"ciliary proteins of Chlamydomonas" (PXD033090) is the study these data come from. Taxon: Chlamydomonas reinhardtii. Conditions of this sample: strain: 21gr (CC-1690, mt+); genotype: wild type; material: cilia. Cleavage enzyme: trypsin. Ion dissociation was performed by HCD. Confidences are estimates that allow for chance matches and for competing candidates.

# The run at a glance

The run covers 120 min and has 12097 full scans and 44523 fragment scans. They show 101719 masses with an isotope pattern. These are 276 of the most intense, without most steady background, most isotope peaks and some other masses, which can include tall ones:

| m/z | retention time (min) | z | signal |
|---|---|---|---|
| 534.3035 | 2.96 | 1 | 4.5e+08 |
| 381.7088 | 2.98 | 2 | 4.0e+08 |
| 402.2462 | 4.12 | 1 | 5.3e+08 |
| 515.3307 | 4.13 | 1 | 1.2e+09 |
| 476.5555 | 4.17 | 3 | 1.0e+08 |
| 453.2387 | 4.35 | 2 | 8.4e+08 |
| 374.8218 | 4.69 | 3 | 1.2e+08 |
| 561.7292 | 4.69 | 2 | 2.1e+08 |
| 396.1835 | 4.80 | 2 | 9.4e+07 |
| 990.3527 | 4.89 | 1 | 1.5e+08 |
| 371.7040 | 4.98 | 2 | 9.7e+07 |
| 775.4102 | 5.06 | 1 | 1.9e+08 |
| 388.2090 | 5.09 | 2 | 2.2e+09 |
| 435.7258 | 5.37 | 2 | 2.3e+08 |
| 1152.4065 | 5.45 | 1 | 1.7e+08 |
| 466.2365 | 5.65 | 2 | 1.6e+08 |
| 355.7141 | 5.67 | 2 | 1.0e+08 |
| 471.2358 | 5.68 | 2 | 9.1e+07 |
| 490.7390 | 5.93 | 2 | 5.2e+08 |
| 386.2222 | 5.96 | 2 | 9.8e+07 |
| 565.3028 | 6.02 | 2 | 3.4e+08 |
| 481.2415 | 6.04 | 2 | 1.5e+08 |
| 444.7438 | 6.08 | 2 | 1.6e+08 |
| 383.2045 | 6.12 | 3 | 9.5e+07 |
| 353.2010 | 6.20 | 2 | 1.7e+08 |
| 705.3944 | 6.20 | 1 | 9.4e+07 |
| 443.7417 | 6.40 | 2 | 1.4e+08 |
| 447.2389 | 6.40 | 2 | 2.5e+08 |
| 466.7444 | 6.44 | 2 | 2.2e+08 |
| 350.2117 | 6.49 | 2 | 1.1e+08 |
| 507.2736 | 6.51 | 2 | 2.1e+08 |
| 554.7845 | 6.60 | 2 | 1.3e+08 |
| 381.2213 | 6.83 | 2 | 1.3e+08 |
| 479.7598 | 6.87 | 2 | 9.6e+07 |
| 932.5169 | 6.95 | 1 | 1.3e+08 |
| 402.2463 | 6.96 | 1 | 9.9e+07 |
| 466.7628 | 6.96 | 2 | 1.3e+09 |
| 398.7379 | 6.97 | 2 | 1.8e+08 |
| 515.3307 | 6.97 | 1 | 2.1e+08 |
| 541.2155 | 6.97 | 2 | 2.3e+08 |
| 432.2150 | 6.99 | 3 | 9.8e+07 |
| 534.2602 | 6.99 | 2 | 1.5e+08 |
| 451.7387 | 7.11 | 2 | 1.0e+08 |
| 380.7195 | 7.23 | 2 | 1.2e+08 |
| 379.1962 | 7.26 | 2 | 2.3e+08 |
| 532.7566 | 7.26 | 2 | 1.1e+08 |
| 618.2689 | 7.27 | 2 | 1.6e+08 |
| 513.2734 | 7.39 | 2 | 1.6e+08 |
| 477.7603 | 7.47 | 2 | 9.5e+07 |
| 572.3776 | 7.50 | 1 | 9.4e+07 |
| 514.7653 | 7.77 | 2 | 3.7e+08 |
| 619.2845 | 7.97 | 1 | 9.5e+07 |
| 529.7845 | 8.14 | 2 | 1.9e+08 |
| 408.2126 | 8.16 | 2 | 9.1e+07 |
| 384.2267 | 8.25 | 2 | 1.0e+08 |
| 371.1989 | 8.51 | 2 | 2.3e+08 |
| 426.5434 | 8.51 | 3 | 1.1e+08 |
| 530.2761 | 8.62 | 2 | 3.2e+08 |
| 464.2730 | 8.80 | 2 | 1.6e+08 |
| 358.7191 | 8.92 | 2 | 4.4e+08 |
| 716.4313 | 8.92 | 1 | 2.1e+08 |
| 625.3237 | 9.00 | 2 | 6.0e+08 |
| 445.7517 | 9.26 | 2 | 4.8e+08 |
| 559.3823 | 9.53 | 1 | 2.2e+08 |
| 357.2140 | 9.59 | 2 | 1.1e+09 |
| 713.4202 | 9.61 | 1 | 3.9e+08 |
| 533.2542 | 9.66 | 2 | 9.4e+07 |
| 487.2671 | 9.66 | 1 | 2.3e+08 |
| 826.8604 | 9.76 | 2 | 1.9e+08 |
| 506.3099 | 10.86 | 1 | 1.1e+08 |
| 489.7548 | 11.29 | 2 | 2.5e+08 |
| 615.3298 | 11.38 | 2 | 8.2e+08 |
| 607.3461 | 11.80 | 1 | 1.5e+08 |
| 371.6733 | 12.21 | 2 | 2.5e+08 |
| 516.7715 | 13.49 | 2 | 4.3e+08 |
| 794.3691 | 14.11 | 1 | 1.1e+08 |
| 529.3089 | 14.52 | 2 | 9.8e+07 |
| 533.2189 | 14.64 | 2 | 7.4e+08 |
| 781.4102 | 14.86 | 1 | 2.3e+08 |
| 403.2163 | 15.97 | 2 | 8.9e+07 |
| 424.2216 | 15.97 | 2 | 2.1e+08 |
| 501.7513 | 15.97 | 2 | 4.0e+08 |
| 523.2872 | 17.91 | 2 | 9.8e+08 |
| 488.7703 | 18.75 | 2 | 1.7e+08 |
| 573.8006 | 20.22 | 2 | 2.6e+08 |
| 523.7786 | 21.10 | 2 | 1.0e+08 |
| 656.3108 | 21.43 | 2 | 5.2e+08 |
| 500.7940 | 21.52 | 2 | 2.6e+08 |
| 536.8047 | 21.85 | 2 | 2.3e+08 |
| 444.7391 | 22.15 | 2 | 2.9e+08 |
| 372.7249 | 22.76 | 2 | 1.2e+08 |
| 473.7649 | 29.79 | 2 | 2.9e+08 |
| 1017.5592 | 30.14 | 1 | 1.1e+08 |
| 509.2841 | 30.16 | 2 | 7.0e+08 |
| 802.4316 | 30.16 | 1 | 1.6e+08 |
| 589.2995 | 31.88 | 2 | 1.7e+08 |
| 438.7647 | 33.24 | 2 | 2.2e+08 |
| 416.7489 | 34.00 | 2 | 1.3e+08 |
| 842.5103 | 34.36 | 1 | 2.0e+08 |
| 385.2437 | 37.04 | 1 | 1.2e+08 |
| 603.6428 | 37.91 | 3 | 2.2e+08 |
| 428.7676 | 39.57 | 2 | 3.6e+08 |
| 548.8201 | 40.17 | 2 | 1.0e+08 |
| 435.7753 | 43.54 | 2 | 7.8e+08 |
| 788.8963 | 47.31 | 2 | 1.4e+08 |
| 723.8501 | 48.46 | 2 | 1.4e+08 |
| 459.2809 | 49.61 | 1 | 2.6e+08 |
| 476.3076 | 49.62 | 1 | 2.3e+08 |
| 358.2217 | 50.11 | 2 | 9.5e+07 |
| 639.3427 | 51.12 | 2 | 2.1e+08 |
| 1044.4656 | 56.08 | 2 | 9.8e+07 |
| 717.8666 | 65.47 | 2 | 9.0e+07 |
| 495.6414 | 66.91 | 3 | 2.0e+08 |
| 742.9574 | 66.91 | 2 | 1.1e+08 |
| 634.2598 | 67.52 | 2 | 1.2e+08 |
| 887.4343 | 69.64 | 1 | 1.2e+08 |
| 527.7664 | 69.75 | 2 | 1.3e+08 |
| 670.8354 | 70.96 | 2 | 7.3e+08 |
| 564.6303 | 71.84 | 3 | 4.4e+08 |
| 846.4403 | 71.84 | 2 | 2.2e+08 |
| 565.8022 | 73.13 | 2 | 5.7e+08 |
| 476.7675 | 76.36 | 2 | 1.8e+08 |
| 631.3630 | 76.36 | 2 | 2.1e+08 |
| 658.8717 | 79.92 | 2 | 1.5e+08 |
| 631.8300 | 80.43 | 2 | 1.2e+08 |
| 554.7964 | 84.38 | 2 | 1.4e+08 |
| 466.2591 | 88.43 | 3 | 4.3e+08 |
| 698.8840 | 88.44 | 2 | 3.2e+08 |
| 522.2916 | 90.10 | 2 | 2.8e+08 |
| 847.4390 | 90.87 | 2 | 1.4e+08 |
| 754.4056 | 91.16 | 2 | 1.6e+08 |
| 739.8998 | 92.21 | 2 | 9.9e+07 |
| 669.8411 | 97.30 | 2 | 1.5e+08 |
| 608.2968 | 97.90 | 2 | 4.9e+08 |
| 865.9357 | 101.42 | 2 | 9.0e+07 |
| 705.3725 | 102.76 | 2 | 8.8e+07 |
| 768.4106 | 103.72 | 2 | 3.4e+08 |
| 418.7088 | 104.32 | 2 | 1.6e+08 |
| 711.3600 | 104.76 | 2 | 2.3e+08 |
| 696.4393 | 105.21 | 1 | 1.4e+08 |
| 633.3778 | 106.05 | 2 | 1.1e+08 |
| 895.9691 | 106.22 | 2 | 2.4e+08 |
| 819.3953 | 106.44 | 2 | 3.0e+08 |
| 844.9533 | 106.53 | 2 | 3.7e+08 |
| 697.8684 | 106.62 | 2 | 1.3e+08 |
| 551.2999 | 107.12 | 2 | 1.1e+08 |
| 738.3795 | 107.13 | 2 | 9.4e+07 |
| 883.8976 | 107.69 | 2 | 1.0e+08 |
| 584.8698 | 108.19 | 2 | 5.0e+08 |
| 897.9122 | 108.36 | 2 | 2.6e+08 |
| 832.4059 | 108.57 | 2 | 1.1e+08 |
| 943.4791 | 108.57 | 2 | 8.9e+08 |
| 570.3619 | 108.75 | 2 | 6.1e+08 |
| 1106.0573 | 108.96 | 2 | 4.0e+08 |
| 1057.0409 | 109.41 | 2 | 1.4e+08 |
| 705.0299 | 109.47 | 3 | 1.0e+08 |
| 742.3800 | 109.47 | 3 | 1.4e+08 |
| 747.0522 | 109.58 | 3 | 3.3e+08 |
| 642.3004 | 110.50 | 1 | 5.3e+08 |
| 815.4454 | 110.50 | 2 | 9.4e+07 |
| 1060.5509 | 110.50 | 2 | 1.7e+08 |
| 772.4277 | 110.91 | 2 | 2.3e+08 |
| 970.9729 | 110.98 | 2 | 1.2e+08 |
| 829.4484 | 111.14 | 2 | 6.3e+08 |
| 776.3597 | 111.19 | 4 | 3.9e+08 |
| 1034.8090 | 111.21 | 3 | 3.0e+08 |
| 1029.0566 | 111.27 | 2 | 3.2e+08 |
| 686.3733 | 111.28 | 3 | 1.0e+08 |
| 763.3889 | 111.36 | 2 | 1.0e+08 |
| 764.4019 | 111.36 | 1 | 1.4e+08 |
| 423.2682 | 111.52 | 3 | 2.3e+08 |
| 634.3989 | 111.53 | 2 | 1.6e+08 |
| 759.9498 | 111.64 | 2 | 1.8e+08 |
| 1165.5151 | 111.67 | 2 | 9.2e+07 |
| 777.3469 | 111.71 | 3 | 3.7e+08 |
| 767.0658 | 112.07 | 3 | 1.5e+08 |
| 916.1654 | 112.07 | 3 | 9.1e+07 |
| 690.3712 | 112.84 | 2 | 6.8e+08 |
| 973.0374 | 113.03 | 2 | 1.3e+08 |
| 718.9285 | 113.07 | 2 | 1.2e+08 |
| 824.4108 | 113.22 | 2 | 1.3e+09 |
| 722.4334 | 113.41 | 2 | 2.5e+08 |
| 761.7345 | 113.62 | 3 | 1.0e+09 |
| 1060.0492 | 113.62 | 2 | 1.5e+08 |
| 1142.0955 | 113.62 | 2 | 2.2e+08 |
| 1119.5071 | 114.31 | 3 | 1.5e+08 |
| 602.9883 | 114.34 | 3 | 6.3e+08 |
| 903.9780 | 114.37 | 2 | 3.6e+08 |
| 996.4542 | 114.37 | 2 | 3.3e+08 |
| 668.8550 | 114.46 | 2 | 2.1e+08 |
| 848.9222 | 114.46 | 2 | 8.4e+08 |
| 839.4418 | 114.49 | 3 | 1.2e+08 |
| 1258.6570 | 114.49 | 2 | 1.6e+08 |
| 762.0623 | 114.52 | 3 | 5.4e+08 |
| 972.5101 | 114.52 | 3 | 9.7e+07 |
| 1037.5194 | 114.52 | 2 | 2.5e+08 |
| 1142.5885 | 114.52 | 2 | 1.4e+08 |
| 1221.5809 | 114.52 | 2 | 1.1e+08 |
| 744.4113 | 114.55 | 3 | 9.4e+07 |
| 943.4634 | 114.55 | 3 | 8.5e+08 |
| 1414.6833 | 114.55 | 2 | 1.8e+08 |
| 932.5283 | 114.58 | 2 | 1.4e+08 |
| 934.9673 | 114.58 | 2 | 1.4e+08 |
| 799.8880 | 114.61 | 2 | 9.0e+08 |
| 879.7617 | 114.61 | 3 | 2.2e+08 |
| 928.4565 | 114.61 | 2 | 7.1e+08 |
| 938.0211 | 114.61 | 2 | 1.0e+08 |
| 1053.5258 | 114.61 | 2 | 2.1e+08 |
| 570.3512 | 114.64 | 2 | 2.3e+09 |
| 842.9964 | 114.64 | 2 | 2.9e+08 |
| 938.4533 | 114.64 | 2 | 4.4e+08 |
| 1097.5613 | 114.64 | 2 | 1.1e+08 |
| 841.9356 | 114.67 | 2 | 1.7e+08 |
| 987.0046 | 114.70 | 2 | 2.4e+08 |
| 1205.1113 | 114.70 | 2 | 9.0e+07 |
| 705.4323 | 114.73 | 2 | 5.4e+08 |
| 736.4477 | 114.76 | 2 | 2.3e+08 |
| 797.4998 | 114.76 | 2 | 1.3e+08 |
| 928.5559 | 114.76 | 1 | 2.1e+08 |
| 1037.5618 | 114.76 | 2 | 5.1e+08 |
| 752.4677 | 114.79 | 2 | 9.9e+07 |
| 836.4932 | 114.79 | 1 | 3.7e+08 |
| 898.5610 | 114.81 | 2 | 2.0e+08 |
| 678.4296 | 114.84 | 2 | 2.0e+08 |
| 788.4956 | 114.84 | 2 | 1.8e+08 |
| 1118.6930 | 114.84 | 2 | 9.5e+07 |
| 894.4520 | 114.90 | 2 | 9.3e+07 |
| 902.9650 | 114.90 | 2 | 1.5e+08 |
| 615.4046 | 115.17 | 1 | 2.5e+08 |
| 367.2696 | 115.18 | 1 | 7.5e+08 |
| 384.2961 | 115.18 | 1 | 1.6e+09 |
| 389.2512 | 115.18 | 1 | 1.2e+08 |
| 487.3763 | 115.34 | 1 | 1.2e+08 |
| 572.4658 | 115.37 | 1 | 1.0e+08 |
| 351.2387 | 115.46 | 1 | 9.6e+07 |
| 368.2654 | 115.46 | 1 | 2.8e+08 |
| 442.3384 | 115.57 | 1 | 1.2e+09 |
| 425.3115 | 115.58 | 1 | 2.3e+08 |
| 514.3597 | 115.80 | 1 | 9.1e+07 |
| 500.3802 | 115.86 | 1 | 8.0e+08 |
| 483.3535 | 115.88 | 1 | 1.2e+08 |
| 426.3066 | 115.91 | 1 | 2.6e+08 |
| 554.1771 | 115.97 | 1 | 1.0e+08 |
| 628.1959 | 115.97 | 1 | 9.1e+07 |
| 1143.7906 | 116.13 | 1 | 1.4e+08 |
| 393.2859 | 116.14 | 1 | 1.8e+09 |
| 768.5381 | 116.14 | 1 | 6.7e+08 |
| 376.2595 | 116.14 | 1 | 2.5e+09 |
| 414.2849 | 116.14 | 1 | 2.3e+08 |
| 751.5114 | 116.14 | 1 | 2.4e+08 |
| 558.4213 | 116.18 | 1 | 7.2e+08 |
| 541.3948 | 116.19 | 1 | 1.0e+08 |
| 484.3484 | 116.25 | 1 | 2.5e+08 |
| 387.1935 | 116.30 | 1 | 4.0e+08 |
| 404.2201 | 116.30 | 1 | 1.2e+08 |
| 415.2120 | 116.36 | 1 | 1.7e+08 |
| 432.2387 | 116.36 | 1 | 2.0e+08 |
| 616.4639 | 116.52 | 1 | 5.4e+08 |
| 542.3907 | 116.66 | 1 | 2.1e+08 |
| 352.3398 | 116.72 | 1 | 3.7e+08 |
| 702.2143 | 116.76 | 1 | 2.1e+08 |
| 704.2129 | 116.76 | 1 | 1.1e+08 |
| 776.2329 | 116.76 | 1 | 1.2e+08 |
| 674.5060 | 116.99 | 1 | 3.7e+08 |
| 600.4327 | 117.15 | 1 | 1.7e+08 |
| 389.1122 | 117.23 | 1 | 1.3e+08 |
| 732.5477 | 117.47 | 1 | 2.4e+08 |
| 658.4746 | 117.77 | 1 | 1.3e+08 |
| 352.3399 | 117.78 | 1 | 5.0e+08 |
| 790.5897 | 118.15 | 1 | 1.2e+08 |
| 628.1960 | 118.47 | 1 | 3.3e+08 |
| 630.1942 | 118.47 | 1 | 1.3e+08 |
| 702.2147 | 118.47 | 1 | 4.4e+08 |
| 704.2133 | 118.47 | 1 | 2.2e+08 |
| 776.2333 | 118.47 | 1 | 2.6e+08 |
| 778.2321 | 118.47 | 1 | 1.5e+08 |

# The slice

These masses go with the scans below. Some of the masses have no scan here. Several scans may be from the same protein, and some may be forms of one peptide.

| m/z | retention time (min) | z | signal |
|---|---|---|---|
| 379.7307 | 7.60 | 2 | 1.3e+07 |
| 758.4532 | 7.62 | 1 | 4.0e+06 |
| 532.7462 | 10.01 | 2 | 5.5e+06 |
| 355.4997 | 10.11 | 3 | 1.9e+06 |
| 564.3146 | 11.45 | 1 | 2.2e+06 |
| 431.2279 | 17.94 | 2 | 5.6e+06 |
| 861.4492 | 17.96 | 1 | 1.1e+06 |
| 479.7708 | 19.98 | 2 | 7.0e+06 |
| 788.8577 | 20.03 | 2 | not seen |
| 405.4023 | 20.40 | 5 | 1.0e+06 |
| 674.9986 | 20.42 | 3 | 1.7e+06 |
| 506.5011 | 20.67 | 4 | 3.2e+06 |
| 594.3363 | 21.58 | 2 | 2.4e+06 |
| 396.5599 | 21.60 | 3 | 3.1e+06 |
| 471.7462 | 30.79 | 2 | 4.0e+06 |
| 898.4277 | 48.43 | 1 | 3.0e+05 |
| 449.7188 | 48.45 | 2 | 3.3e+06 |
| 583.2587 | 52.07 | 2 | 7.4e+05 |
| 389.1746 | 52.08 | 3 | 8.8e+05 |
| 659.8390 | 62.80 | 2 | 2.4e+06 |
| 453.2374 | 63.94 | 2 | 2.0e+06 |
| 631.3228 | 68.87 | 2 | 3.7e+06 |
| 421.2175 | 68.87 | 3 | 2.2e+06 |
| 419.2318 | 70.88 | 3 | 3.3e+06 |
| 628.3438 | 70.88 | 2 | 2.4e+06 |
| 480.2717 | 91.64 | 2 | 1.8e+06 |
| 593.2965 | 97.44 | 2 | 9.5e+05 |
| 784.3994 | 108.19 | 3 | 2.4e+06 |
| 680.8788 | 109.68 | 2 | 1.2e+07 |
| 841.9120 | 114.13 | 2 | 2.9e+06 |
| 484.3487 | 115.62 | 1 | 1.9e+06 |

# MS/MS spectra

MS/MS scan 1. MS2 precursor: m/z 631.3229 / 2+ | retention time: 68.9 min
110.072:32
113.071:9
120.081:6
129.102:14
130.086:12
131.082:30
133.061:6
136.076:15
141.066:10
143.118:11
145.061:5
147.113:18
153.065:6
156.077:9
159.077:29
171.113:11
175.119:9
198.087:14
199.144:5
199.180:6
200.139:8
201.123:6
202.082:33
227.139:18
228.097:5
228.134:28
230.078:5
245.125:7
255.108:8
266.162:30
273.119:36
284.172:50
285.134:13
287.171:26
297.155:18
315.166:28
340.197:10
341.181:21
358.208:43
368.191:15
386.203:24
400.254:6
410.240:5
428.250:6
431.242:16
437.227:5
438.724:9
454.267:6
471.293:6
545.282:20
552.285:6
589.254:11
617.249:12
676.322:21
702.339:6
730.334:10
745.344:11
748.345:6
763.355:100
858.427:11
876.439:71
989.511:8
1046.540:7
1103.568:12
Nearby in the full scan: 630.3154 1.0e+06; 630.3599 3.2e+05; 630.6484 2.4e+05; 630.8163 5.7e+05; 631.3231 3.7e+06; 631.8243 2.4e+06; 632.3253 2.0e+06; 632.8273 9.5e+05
Assignments: 147.113 y1 +K, 284.172 y2 +H, 431.242 y3 +F, 545.282 y4 +N, 676.322 y5 +M, 763.355 y6 +S, 876.439 y7 +L, 438.724 y7++, 989.511 y8 +L, 1046.540 y9 +G, 1103.568 y10 +G, 552.285 y10++, 159.077 b2 +AS, 273.119 b4 +GG, 386.203 b5 +L, 129.102 y1-H2O, 130.086 y1-NH3, 266.162 y2-H2O, 745.344 y6-H2O, 858.427 y7-H2O, 141.066 b2-H2O, 198.087 b3-H2O, 255.108 b4-H2O, 368.191 b5-H2O, 131.082 a2, 245.125 a4, 358.208 a5, 143.118 GL-CO internal, 145.061 SG internal, 171.113 GL internal, 201.123 LS internal, 202.082 SGG internal, 228.134 GGL internal, 285.134 FH internal, 315.166 SGGL internal, 110.072 immonium H, 120.081 immonium F
Candidate: ASGGLLSMNFHK
Estimated probability: 0.99

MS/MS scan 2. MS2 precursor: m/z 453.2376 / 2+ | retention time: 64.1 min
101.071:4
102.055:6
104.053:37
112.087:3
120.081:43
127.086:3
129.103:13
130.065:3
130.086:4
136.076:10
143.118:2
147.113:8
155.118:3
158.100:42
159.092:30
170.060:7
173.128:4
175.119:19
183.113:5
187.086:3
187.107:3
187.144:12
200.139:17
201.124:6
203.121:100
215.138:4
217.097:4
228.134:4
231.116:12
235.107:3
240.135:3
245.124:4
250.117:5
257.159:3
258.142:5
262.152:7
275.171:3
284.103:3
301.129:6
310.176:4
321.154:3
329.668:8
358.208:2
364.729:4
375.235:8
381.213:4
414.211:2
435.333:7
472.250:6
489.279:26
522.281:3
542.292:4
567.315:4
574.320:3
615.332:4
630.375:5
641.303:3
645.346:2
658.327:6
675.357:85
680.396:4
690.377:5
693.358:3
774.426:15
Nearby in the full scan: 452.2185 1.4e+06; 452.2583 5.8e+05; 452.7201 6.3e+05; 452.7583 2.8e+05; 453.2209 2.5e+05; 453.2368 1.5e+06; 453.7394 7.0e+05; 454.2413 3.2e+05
Assignments: 175.119 y1 +R, 262.152 y2 +S, 375.235 y3 +L, 489.279 y4 +N, 675.357 y5 +W, 774.426 y6 +V, 231.116 b2 +MV, 245.124 y2-NH3, 358.208 y3-NH3, 472.250 y4-NH3, 658.327 y5-NH3, 329.668 y5-NH3++, 203.121 a2, 173.128 LS-CO internal, 183.113 LS-H2O internal, 200.139 NL-CO internal, 201.124 LS internal, 228.134 NL internal, 301.129 WN internal, 414.211 WNL internal, 104.053 immonium M, 112.087 immonium R-NH3, 159.092 immonium W
Candidate: MVWNLSR
Estimated probability: 0.99

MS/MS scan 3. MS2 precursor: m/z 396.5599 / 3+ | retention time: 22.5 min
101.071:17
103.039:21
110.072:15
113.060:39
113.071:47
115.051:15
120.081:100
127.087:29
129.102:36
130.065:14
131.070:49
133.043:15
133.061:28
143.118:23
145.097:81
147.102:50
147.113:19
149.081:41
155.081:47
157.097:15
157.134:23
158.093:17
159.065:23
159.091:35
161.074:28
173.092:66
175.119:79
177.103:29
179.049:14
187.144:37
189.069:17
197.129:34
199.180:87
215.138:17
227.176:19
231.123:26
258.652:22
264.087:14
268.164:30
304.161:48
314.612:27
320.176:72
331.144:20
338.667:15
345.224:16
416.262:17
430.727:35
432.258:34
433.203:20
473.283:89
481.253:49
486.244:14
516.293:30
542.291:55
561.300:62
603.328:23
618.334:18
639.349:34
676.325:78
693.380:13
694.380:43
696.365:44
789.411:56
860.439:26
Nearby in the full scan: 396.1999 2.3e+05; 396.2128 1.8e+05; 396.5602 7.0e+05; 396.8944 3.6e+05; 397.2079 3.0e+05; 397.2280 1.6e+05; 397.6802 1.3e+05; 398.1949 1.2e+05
Assignments: 175.119 y1 +R, 304.161 y2 +E, 433.203 y3 +E, 561.300 y4 +K, 676.325 y5 +D, 338.667 y5++, 789.411 y6 +L, 430.727 y7++ +A, 481.253 y8++ +T, 227.176 b2 +IL, 158.093 y1-NH3, 199.180 a2
Candidate: ILTALDKEER
Estimated probability: 0.99

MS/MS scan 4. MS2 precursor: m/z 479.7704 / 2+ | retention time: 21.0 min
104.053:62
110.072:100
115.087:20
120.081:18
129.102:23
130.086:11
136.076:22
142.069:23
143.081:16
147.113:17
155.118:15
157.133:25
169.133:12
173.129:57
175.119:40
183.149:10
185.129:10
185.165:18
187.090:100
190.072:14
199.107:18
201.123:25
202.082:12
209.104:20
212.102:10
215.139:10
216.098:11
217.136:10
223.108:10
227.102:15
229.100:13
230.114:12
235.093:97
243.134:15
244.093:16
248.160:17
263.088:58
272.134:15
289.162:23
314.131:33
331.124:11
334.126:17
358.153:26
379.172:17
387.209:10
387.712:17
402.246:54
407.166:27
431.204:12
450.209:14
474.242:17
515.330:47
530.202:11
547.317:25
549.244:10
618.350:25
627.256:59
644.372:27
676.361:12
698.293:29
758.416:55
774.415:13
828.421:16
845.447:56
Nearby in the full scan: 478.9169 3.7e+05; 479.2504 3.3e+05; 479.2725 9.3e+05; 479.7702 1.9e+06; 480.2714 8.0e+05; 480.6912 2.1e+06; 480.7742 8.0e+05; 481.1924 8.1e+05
Assignments: 175.119 y1 +R, 289.162 y2 +N, 402.246 y3 +I, 515.330 y4 +I, 644.372 y5 +E, 758.416 y6 +N, 845.447 y7 +S, 201.123 b2 +LS, 272.134 y2-NH3, 828.421 y7-NH3, 173.129 a2, 331.124 SNE internal
Candidate: LSNEIINR
Estimated probability: 0.99

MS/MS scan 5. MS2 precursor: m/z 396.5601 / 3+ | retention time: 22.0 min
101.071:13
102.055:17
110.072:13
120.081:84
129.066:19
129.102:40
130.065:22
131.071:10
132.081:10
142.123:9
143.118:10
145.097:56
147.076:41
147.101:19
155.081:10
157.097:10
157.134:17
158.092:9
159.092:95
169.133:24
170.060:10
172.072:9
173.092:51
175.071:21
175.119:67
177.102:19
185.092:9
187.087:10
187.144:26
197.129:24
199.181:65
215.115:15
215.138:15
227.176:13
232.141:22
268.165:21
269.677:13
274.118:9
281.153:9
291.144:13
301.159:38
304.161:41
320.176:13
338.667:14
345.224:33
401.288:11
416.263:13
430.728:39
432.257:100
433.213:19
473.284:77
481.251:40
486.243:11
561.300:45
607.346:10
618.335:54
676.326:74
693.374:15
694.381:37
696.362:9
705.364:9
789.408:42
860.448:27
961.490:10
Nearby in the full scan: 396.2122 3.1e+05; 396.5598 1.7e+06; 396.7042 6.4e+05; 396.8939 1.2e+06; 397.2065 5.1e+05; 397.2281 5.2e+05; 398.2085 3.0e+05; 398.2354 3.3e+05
The same precursor as scan 3. Recurring here: that scan's y1, y2, y4, y5, y5++, y6, y7++ and y8++.
Assignments: 175.119 y1 +R, 304.161 y2 +E, 561.300 y4 +KE, 281.153 y4++, 676.326 y5 +D, 338.667 y5++, 789.408 y6 +L, 860.448 y7 +A, 430.728 y7++, 961.490 y8 +T, 481.251 y8++, 227.176 b2 +IL, 158.092 y1-NH3, 199.181 a2, 102.055 immonium E
Candidate: ILTALDKEER
Estimated probability: 0.99

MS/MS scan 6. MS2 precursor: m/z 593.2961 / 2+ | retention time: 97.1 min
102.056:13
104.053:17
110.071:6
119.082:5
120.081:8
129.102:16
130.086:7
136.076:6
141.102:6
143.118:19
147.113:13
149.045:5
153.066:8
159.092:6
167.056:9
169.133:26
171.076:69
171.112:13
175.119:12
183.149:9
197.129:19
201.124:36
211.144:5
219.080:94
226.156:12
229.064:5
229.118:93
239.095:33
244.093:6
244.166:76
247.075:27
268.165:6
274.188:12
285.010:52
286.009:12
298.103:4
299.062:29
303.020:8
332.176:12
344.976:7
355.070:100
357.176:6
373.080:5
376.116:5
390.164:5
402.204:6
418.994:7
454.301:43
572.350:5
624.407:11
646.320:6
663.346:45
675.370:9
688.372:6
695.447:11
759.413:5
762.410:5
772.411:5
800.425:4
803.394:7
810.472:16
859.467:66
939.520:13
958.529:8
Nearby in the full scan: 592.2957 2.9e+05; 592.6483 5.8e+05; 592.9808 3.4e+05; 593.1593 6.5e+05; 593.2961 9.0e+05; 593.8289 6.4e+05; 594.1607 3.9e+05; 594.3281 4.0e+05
Assignments: 147.113 y1 +K, 244.166 y2 +P, 454.301 y4 +PL, 624.407 y6 +GL, 695.447 y7 +A, 810.472 y8 +D, 939.520 y9 +E, 247.075 b2 +DM, 376.116 b3 +E, 129.102 y1-H2O, 130.086 y1-NH3, 226.156 y2-H2O, 229.064 b2-H2O, 219.080 a2, 244.093 DAG internal, 268.165 GLP internal, 357.176 DAGL internal, 102.056 immonium E, 104.053 immonium M
Candidate: DMEDAGLPLPK
Estimated probability: 0.99

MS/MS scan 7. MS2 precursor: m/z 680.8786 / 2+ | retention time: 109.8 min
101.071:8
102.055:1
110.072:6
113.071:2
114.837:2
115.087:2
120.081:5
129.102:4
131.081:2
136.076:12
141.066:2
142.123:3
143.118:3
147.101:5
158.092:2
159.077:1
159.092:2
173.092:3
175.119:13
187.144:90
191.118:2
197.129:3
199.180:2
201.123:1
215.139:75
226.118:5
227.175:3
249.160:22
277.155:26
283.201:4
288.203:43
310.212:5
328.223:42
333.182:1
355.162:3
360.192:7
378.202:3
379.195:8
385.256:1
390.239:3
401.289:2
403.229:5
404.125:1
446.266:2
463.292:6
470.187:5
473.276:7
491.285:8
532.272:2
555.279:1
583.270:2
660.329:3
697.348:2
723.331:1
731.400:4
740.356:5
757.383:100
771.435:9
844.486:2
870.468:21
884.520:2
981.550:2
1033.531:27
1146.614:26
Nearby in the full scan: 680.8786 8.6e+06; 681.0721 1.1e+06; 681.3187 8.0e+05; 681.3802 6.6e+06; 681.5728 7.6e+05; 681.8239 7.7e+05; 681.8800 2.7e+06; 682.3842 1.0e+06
Assignments: 175.119 y1 +R, 288.203 y2 +L, 403.229 y3 +D, 532.272 y4 +E, 660.329 y5 +Q, 757.383 y6 +P, 379.195 y6++, 870.468 y7 +I, 1033.531 y8 +Y, 1146.614 y9 +L, 215.139 b2 +TI, 328.223 b3 +L, 491.285 b4 +Y, 158.092 y1-NH3, 740.356 y6-NH3, 197.129 b2-H2O, 310.212 b3-H2O, 473.276 b4-H2O, 187.144 a2, 463.292 a4, 199.180 IL-CO internal, 226.118 PQ internal, 227.175 IL internal, 249.160 LY-CO internal, 277.155 LY internal, 355.162 PQE internal, 390.239 ILY internal, 470.187 PQED internal, 583.270 PQEDL internal, 101.071 immonium Q, 102.055 immonium E, 136.076 immonium Y
Candidate: TILYIPQEDLR
Estimated probability: 0.99
Further peaks fit a co-eluting peptide: GTQC(cam)DQIKEEYEC(cam)VHLSAGDLLR [z=4] - 159.077 b2, 401.289 y3, 731.400 y7, 844.486 y8, 981.550 y9

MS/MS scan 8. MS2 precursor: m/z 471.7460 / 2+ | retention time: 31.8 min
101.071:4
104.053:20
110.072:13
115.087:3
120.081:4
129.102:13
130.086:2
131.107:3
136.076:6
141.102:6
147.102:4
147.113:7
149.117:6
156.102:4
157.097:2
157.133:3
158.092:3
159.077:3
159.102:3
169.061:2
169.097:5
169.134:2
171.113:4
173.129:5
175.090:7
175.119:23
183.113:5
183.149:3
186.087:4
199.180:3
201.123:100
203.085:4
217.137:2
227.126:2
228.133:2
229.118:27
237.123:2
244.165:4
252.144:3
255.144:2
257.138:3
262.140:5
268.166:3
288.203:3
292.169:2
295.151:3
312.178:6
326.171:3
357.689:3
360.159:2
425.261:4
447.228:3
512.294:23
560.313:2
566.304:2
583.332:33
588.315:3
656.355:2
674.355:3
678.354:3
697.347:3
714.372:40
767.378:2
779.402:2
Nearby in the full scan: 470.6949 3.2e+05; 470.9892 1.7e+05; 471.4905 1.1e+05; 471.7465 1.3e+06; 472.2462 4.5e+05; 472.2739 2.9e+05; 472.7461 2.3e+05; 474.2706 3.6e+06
Assignments: 175.119 y1 +R, 312.178 y2 +H, 425.261 y3 +I, 512.294 y4 +S, 583.332 y5 +A, 292.169 y5++, 714.372 y6 +M, 357.689 y6++, 229.118 b2 +DI, 360.159 b3 +M, 158.092 y1-NH3, 295.151 y2-NH3, 566.304 y5-NH3, 697.347 y6-NH3, 201.123 a2, 159.077 AS internal, 175.090 MA-CO internal, 203.085 MA internal, 104.053 immonium M, 110.072 immonium H
Candidate: DIMASIHR
Estimated probability: 0.99

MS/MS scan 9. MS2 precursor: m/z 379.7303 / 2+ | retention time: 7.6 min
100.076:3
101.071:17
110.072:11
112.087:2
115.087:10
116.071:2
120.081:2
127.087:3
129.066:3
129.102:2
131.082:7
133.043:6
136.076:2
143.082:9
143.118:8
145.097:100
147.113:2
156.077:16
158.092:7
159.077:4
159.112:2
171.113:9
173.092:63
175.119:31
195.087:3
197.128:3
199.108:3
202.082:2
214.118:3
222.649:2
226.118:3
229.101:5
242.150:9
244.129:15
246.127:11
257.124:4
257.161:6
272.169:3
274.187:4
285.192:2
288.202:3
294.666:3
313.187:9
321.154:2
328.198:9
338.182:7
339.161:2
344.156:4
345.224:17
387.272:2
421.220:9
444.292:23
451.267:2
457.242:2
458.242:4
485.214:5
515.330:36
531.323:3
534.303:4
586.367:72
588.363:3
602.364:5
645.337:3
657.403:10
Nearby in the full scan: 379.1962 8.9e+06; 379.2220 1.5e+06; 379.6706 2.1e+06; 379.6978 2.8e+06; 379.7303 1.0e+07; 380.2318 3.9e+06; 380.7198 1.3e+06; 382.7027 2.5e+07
Assignments: 175.119 y1 +R, 274.187 y2 +V, 345.224 y3 +A, 444.292 y4 +V, 222.649 y4++, 515.330 y5 +A, 586.367 y6 +A, 657.403 y7 +A, 173.092 b2 +TA, 244.129 b3 +A, 158.092 y1-NH3, 257.161 y2-NH3, 328.198 y3-NH3, 226.118 b3-H2O, 145.097 a2, 115.087 AA-CO internal, 143.082 AA internal, 143.118 AV-CO internal, 171.113 AV internal, 214.118 AAA internal, 242.150 AAV internal, 313.187 AAAV internal, 112.087 immonium R-NH3
Candidate: TAAAVAVR
Estimated probability: 0.99

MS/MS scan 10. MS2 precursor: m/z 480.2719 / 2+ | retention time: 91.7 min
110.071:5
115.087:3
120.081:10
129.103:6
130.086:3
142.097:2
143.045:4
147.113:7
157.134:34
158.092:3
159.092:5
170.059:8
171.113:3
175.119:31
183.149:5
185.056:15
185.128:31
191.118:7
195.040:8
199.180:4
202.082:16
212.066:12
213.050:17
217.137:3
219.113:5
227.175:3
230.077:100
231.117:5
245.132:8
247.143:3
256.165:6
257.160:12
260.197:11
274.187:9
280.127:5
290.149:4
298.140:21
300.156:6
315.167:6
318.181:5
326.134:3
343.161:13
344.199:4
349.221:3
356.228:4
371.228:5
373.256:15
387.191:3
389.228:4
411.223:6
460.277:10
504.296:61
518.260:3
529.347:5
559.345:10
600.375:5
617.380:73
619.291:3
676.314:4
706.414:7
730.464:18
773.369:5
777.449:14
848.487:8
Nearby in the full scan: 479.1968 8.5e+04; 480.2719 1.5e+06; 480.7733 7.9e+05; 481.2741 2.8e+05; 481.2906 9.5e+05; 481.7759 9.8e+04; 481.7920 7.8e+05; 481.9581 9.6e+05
Assignments: 175.119 y1 +R, 274.187 y2 +V, 373.256 y3 +V, 504.296 y4 +M, 617.380 y5 +L, 730.464 y6 +I, 230.077 b2 +DN, 343.161 b3 +I, 158.092 y1-NH3, 257.160 y2-NH3, 356.228 y3-NH3, 212.066 b2-H2O, 213.050 b2-NH3, 326.134 b3-NH3, 202.082 a2, 315.167 a3, 199.180 IL-CO internal, 217.137 LM-CO internal, 227.175 IL internal, 231.117 MV internal, 245.132 LM internal, 344.199 LMV internal
Candidate: DNILMVVR
Estimated probability: 0.99

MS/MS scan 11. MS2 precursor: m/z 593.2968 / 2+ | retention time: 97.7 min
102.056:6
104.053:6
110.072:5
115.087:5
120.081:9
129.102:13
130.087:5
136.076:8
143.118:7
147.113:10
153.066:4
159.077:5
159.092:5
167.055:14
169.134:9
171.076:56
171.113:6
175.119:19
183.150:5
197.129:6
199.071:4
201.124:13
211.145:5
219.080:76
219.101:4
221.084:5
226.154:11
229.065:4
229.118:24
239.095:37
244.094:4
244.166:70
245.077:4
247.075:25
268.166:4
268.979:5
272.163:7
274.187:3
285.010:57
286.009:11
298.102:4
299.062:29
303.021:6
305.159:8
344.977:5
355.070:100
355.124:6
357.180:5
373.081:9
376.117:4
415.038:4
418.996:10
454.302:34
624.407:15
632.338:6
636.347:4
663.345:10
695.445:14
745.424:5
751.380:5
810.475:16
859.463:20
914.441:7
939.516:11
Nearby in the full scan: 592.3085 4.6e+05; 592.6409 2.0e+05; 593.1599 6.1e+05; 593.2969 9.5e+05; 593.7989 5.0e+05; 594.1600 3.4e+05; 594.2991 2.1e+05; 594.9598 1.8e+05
The same precursor as scan 6. Shared peaks include that scan's b3, y1, y2, y4, y6, y7, y8 and y9.
Assignments: 147.113 y1 +K, 244.166 y2 +P, 454.302 y4 +PL, 624.407 y6 +GL, 695.445 y7 +A, 810.475 y8 +D, 939.516 y9 +E, 247.075 b2 +DM, 376.117 b3 +E, 129.102 y1-H2O, 130.087 y1-NH3, 226.154 y2-H2O, 229.065 b2-H2O, 219.080 a2, 244.094 DAG internal, 268.166 GLP internal, 357.180 DAGL internal, 102.056 immonium E, 104.053 immonium M
Candidate: DMEDAGLPLPK
Estimated probability: 0.99

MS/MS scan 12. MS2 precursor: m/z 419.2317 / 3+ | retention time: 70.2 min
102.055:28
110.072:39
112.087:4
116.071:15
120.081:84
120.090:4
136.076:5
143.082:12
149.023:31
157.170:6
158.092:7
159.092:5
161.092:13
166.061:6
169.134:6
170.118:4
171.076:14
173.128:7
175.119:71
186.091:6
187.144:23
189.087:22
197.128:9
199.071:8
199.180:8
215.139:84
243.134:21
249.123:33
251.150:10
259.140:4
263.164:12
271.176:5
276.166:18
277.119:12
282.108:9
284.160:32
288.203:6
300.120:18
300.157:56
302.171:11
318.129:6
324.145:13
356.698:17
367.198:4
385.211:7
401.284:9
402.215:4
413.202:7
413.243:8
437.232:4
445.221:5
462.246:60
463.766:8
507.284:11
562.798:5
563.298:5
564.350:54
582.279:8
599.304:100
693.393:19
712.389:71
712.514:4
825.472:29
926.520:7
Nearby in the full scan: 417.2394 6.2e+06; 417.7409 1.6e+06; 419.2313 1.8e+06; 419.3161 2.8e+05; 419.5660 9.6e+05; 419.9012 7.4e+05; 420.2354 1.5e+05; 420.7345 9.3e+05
Assignments: 175.119 y1 +R, 276.166 y2 +T, 462.246 y3 +W, 599.304 y4 +H, 300.157 y4++, 712.389 y5 +I, 356.698 y5++, 825.472 y6 +I, 413.243 y6++, 926.520 y7 +T, 463.766 y7++, 507.284 y8++ +S, 243.134 b2 +LE, 158.092 y1-NH3, 259.140 y2-NH3, 445.221 y3-NH3, 582.279 y4-NH3, 562.798 y9-H2O++, 413.202 b4-H2O, 215.139 a2, 302.171 a3, 161.092 ST-CO internal, 171.076 ST-H2O internal, 189.087 ST internal, 251.150 IH internal, 300.120 EST-H2O internal, 318.129 EST internal, 324.145 HW internal, 437.232 IHW internal, 102.055 immonium E, 110.072 immonium H, 112.087 immonium R-NH3, 159.092 immonium W, 563.298 y9-H2O++ M+1
Candidate: LESTIIHWTR
Estimated probability: 0.99

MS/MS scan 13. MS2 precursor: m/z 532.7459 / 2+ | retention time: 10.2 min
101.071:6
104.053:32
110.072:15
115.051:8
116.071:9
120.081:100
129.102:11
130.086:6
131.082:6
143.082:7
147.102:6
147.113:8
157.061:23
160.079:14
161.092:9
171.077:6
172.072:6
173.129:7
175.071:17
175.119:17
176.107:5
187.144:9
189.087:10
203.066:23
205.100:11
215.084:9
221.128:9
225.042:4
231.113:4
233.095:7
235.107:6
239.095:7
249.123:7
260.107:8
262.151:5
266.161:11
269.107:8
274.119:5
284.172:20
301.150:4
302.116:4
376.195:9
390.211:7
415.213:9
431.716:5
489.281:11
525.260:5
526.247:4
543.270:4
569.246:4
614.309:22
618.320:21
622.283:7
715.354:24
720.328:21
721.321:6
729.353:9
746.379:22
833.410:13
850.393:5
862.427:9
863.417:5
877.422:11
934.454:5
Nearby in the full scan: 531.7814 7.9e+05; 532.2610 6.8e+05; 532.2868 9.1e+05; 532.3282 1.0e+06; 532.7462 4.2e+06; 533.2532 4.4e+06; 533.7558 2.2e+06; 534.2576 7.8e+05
Assignments: 147.113 y1 +K, 284.172 y2 +H, 415.213 y3 +M, 543.270 y4 +Q, 614.309 y5 +A, 715.354 y6 +T, 862.427 y7 +F, 431.716 y7++, 203.066 b2 +SD, 129.102 y1-H2O, 130.086 y1-NH3, 266.161 y2-H2O, 525.260 y4-H2O, 526.247 y4-NH3, 175.071 a2, 221.128 FT-CO internal, 231.113 FT-H2O internal, 249.123 FT internal, 260.107 QM internal, 269.107 MH internal, 301.150 TAQ internal, 101.071 immonium Q, 104.053 immonium M, 110.072 immonium H, 120.081 immonium F
Candidate: SDFTAQMHK
Estimated probability: 0.99
Further peaks fit a co-eluting peptide: STMQELNSR [z=2] - 175.119 y1, 189.087 b2, 262.151 y2, 376.195 y3, 489.281 y4, 618.320 y5, 746.379 y6, 877.422 y7

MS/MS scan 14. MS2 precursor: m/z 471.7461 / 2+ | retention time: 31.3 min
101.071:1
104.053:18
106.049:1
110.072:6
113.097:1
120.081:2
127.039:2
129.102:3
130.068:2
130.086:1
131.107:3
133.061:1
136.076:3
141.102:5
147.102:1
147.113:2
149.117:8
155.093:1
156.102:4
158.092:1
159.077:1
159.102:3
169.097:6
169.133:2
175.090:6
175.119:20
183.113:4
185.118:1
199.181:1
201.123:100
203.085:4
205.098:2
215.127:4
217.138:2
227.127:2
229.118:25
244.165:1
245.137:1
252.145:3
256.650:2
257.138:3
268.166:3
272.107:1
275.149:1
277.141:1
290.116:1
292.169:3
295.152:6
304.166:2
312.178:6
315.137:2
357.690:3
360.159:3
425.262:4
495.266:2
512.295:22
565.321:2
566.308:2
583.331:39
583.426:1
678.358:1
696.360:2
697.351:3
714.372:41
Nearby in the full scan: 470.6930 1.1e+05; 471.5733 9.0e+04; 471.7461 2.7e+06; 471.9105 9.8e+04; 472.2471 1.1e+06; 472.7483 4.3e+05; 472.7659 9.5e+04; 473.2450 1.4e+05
Same precursor as scan 8. Shared peaks include that scan's y1, y2, y3, y4, y5, y5++, y6 and y6++.
Assignments: 175.119 y1 +R, 312.178 y2 +H, 425.262 y3 +I, 512.295 y4 +S, 256.650 y4++, 583.331 y5 +A, 292.169 y5++, 714.372 y6 +M, 357.690 y6++, 229.118 b2 +DI, 360.159 b3 +M, 158.092 y1-NH3, 295.152 y2-NH3, 495.266 y4-NH3, 565.321 y5-H2O, 566.308 y5-NH3, 696.360 y6-H2O, 697.351 y6-NH3, 201.123 a2, 159.077 AS internal, 175.090 MA-CO internal, 203.085 MA internal, 272.107 MAS-H2O internal, 290.116 MAS internal, 104.053 immonium M, 110.072 immonium H
Candidate: DIMASIHR
Estimated probability: 0.99

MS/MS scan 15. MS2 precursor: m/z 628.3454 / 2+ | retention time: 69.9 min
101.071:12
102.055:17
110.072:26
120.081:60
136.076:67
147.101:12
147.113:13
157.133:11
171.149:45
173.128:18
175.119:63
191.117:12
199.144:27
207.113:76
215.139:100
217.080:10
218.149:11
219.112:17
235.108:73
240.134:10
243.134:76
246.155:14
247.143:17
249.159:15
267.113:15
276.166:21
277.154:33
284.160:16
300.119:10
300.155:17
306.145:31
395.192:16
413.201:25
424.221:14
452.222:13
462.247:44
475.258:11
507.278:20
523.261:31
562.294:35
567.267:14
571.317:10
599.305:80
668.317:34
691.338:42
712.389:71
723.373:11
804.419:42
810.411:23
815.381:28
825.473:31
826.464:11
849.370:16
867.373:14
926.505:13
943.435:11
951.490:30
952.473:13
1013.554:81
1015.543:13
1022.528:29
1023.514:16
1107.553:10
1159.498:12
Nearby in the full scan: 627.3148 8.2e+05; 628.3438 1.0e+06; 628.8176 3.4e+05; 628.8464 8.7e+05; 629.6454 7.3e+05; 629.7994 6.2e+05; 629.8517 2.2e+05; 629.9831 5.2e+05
The same neutral mass as scan 12, in a different charge state and at about the same time. The peaks in common include scan 12's b2, y1, y2, y3, y4, y5, y6 and y8++.
Assignments: 175.119 y1 +R, 276.166 y2 +T, 462.247 y3 +W, 599.305 y4 +H, 712.389 y5 +I, 825.473 y6 +I, 1013.554 y8 +ST, 507.278 y8++, 243.134 b2 +LE, 413.201 b4-H2O, 215.139 a2, 102.055 immonium E, 110.072 immonium H
Candidate: LESTIIHWTR
Estimated probability: 0.99
Further peaks fit a co-eluting peptide: AYAFLESAGTAR [z=2] - 235.108 b2, 246.155 y2, 306.145 b3, 562.294 y6, 691.338 y7, 804.419 y8, 951.490 y9, 1022.528 y10

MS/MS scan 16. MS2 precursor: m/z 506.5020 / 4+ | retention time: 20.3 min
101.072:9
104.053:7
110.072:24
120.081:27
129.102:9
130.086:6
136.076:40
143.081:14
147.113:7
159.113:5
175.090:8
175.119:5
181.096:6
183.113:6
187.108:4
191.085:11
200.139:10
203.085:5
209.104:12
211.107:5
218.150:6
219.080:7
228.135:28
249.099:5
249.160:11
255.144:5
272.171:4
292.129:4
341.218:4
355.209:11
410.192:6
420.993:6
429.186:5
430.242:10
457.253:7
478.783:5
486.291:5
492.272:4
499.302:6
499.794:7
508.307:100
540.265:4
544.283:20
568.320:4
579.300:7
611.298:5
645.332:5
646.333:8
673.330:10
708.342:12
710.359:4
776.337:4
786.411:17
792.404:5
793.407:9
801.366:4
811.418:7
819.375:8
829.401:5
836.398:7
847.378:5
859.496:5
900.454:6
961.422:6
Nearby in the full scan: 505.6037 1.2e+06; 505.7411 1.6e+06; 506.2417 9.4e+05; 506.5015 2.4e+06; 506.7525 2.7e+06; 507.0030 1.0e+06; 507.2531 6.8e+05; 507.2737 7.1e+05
Assignments: 147.113 y1 +K, 218.150 y2 +A, 355.209 y3 +H, 492.272 y4 +H, 579.300 y5 +S, 708.342 y6 +E, 836.398 y7 +Q, 540.265 y14+++, 129.102 y1-H2O, 130.086 y1-NH3, 200.139 y2-H2O, 819.375 y7-NH3, 410.192 y7-NH3++, 249.160 a2, 429.186 YQH internal, 101.072 immonium Q, 110.072 immonium H, 120.081 immonium F, 136.076 immonium Y
Candidate: IYQHAEFANLQESHHAK
Estimated probability: 0.99

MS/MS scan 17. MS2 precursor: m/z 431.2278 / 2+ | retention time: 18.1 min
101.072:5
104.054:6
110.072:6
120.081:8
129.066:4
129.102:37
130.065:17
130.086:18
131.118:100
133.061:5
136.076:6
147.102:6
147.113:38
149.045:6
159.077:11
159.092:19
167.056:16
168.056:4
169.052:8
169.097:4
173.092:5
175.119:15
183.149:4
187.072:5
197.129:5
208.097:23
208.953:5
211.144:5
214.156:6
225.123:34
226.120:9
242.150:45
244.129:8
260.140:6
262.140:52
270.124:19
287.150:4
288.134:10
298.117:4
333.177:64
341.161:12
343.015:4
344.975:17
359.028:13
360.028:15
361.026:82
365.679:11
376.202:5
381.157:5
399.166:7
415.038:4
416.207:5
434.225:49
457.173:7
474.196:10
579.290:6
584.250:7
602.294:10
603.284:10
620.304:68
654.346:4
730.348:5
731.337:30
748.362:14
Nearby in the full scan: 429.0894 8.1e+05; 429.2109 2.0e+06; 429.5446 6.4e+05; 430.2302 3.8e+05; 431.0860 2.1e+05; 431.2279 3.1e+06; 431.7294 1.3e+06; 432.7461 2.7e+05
Assignments: 147.113 y1 +K, 262.140 y2 +D, 333.177 y3 +A, 434.225 y4 +T, 620.304 y5 +W, 748.362 y6 +Q, 242.150 b2 +LQ, 129.102 y1-H2O, 130.086 y1-NH3, 244.129 y2-H2O, 602.294 y5-H2O, 730.348 y6-H2O, 731.337 y6-NH3, 365.679 y6-H2O++, 225.123 b2-NH3, 214.156 a2, 159.077 AD-CO internal, 173.092 TA internal, 187.072 AD internal, 260.140 WT-CO internal, 270.124 WT-H2O internal, 288.134 WT internal, 474.196 WTAD internal, 101.072 immonium Q, 159.092 immonium W
Candidate: LQWTADK
Estimated probability: 0.99

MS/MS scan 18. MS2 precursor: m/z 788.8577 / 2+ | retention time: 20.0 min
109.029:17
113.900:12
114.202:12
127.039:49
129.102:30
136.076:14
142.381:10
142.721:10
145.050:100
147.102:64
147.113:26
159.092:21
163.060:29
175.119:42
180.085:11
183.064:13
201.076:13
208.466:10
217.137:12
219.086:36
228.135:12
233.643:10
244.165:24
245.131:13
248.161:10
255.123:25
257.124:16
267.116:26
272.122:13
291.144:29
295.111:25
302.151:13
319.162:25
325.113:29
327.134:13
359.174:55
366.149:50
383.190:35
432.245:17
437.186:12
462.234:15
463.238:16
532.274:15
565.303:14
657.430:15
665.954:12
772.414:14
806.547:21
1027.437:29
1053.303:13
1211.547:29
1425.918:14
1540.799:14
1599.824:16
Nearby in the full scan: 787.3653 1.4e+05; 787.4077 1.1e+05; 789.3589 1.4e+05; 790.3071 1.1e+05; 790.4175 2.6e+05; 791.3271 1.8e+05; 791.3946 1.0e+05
Assignments: 147.113 y1 +K, 244.165 y2 +P, 532.274 y6, 1027.437 y11, 295.111 b2 +M(ox)F, 366.149 b3 +A, 437.186 b4 +A, 129.102 y1-H2O, 302.151 b3-CH4SO, 267.116 a2
Candidate: M(ox)FAALDGGHEGGSSPK
Estimated probability: 0.90

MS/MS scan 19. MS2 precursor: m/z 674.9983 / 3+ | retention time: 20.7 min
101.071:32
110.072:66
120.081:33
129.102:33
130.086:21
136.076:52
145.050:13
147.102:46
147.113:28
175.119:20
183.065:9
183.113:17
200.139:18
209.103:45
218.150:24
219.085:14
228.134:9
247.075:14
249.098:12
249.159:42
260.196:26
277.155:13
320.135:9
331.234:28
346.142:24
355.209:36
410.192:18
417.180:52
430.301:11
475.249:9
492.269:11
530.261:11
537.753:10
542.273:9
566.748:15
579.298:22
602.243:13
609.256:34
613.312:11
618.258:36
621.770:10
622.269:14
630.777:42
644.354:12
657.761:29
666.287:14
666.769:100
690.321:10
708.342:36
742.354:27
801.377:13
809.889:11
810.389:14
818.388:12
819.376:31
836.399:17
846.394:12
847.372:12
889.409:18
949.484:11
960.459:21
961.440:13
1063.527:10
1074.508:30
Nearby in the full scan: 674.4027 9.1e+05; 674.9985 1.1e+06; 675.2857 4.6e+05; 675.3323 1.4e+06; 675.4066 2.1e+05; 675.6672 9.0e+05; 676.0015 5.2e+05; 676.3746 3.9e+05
Same neutral mass as scan 16, at another charge and at about the same time. Shared peaks include that scan's y1, y2, y3, y4, y5, y6 and y7.
Assignments: 147.113 y1 +K, 218.150 y2 +A, 355.209 y3 +H, 492.269 y4 +H, 579.298 y5 +S, 708.342 y6 +E, 836.399 y7 +Q, 949.484 y8 +L, 475.249 y8++, 1063.527 y9 +N, 809.889 y14++, 277.155 b2 +IY, 542.273 b4 +QH, 613.312 b5 +A, 742.354 b6 +E, 889.409 b7 +F, 960.459 b8 +A, 1074.508 b9 +N, 537.753 b9++, 129.102 y1-H2O, 130.086 y1-NH3, 200.139 y2-H2O, 818.388 y7-H2O, 819.376 y7-NH3, 410.192 y7-NH3++, 801.377 y14-NH3++, 249.159 a2, 209.103 HA internal, 228.134 NL internal, 101.071 immonium Q, 110.072 immonium H, 120.081 immonium F, 136.076 immonium Y, 810.389 y14++ M+1
Candidate: IYQHAEFANLQESHHAK
Estimated probability: 0.99

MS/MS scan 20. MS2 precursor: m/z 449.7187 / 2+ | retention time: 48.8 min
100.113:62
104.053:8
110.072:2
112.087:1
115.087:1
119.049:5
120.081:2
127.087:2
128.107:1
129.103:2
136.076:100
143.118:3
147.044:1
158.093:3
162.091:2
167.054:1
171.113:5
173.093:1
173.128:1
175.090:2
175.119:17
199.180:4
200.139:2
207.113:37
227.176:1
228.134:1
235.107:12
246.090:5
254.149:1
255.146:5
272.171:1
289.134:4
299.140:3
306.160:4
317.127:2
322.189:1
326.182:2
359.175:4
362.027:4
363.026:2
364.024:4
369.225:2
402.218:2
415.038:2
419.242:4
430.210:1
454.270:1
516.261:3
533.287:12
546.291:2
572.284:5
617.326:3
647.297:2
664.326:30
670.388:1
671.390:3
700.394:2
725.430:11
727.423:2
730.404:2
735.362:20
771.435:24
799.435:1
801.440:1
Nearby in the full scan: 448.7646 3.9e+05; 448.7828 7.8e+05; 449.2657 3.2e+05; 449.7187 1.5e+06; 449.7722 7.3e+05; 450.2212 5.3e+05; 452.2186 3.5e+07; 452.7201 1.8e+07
Assignments: 175.119 y1 +R, 306.160 y2 +M, 419.242 y3 +L, 533.287 y4 +N, 664.326 y5 +M, 735.362 y6 +A, 235.107 b2 +YA, 158.093 y1-NH3, 289.134 y2-NH3, 402.218 y3-NH3, 516.261 y4-NH3, 647.297 y5-NH3, 207.113 a2, 200.139 NL-CO internal, 228.134 NL internal, 246.090 MN internal, 317.127 AMN internal, 359.175 MNL internal, 430.210 AMNL internal, 104.053 immonium M, 112.087 immonium R-NH3, 136.076 immonium Y
Candidate: YAMNLMR
Estimated probability: 0.99

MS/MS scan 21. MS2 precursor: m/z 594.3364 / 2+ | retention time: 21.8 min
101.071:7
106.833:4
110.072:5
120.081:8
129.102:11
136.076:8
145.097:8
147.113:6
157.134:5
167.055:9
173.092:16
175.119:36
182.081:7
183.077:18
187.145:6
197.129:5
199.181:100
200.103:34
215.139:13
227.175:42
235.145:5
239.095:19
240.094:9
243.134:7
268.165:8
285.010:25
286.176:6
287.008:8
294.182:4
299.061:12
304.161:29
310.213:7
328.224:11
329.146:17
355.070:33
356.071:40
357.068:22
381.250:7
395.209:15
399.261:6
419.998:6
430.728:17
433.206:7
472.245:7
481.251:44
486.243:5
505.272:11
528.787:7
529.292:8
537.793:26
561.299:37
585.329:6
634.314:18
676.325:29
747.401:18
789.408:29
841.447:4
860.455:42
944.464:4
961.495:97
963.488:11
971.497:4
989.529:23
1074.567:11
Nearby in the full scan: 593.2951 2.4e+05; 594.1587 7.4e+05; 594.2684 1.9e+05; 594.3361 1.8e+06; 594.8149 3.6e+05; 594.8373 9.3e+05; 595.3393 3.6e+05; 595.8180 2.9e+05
Same neutral mass as scan 5, at another charge and at about the same time. The peaks in common include that scan's y2, y4, y5, y6, y7, y7++, y8 and y8++.
Assignments: 175.119 y1 +R, 304.161 y2 +E, 433.206 y3 +E, 561.299 y4 +K, 676.325 y5 +D, 789.408 y6 +L, 395.209 y6++, 860.455 y7 +A, 430.728 y7++, 961.495 y8 +T, 481.251 y8++, 537.793 y9++ +L, 227.175 b2 +IL, 328.224 b3 +T, 399.261 b4 +A, 944.464 y8-NH3, 472.245 y8-H2O++, 528.787 y9-H2O++, 310.213 b3-H2O, 381.250 b4-H2O, 199.181 a2, 585.329 p-H2O++, 145.097 TA-CO internal, 173.092 TA internal, 187.145 LT-CO internal, 197.129 LT-H2O internal, 215.139 LT internal, 268.165 LTA-H2O internal, 286.176 LTA internal, 529.292 y9-H2O++ M+1
Candidate: ILTALDKEER
Estimated probability: 0.99
Further peaks fit a co-eluting peptide: AQELIETGATR [z=2] - 200.103 b2, 329.146 b3, 505.272 y5, 634.314 y6, 747.401 y7, 989.529 y9

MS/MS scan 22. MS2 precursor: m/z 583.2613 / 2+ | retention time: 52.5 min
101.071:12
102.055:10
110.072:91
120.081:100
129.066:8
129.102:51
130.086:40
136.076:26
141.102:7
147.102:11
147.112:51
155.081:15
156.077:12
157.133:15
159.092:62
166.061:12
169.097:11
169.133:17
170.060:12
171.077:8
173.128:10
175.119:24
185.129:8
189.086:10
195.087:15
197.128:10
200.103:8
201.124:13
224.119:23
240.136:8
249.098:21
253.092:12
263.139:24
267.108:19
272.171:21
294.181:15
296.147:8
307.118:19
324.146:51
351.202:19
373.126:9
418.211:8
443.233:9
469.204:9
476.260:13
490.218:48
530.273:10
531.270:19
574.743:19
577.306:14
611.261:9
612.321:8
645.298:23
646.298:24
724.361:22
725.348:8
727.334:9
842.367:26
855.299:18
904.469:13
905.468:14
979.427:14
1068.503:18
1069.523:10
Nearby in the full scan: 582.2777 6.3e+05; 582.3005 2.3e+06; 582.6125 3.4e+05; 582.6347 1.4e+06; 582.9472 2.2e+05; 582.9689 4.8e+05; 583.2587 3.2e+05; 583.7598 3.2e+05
Assignments: 147.112 y1 +K, 294.181 y2 +F, 351.202 y3 +G, 727.334 y6 +DFN, 842.367 y7 +D, 979.427 y8 +H, 490.218 y8++, 324.146 b2 +WH, 129.102 y1-H2O, 130.086 y1-NH3, 855.299 b7-NH3, 296.147 a2, 574.743 p-NH3++, 253.092 HD internal, 110.072 immonium H, 120.081 immonium F, 159.092 immonium W
Candidate: WHDDFNGFK
Estimated probability: 0.90

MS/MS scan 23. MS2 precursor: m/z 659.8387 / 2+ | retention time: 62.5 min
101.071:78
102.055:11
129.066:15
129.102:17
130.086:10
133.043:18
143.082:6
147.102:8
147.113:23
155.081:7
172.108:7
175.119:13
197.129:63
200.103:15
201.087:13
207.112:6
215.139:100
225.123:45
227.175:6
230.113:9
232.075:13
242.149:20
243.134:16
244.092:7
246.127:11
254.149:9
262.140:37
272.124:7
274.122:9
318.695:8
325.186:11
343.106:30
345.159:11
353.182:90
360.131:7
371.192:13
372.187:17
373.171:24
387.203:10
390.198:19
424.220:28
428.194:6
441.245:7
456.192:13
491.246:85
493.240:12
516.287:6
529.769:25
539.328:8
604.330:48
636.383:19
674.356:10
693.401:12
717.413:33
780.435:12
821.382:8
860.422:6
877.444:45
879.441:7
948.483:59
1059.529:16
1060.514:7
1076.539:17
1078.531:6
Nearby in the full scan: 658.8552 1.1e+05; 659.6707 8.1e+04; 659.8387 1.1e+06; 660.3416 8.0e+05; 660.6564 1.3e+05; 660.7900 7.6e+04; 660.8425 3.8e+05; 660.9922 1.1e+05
Assignments: 147.113 y1 +K, 262.140 y2 +D, 390.198 y3 +Q, 491.246 y4 +T, 604.330 y5 +L, 717.413 y6 +L, 877.444 y7 +C(cam), 948.483 y8 +A, 1076.539 y9 +Q, 243.134 b2 +EL, 371.192 b3 +Q, 129.102 y1-H2O, 130.086 y1-NH3, 372.187 y3-H2O, 373.171 y3-NH3, 860.422 y7-NH3, 529.769 y9-H2O++, 225.123 b2-H2O, 353.182 b3-H2O, 424.220 b4-H2O, 102.055 a1, 215.139 a2, 172.108 QA-CO internal, 200.103 QA internal, 227.175 LL internal, 230.113 TQ internal, 232.075 AC(cam) internal, 242.149 LQ internal, 244.092 QD internal, 246.127 C(cam)L-CO internal, 274.122 C(cam)L internal, 345.159 AC(cam)L internal, 360.131 QAC(cam) internal, 387.203 C(cam)LL internal, 101.071 immonium Q, 133.043 immonium C(cam)
Candidate: ELQAC(cam)LLTQDK
Estimated probability: 0.99

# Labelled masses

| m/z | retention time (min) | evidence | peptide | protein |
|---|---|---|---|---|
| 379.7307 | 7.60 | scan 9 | TAAAVAVR | DHC10 |
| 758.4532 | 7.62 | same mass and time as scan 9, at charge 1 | TAAAVAVR | DHC10 |
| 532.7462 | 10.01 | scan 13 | SDFTAQMHK | DHC10 |
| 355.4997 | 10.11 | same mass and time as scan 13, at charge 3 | SDFTAQMHK | DHC10 |
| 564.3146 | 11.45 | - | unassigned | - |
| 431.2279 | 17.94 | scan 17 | LQWTADK | DHC10 |
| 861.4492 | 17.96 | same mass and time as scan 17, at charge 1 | LQWTADK | DHC10 |
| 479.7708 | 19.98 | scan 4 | LSNEIINR | DHC10 |
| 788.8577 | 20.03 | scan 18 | M(ox)FAALDGGHEGGSSPK | DHC10 |
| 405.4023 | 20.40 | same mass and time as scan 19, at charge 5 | IYQHAEFANLQESHHAK | DHC10 |
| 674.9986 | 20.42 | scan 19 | IYQHAEFANLQESHHAK | DHC10 |
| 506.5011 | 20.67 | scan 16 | IYQHAEFANLQESHHAK | DHC10 |
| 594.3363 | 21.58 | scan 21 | ILTALDKEER | DHC10 |
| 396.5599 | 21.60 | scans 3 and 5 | ILTALDKEER | DHC10 |
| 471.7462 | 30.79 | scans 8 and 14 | DIMASIHR | DHC10 |
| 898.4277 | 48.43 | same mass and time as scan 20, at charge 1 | YAMNLMR | DHC10 |
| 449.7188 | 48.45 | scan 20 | YAMNLMR | DHC10 |
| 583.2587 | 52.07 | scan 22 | WHDDFNGFK | DHC10 |
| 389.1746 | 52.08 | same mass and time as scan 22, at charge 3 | WHDDFNGFK | DHC10 |
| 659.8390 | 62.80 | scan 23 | ELQAC(cam)LLTQDK | DHC10 |
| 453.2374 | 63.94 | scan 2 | MVWNLSR | DHC10 |
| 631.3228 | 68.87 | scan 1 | ASGGLLSMNFHK | DHC10 |
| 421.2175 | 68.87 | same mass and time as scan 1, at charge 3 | ASGGLLSMNFHK | DHC10 |
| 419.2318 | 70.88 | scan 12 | LESTIIHWTR | DHC10 |
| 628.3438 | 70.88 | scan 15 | LESTIIHWTR | DHC10 |
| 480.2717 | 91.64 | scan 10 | DNILMVVR | DHC10 |
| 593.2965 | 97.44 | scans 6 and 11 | DMEDAGLPLPK | DHC10 |
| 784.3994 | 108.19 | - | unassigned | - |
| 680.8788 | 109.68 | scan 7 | TILYIPQEDLR | DHC10 |
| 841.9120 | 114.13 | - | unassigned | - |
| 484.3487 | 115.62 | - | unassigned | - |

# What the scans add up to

- Scans 1, 2, 3, 4, 5, 6, 7, 8, 9, 10, 11, 12, 13, 14, 15, 16, 17, 18, 19, 20, 21, 22 and 23: 17 peptides of Dynein-1-beta heavy chain, flagellar inner arm I1 complex (DHC10, Q9MBF8). These scans cover residues 68-83, 155-163, 179-189, 204-213, 329-335, 350-357, 396-403, 489-497, 588-594, 652-674, 712-719, 724-733, 754-760, 811-827, 841-848 and 956-966 of its 4513 residues.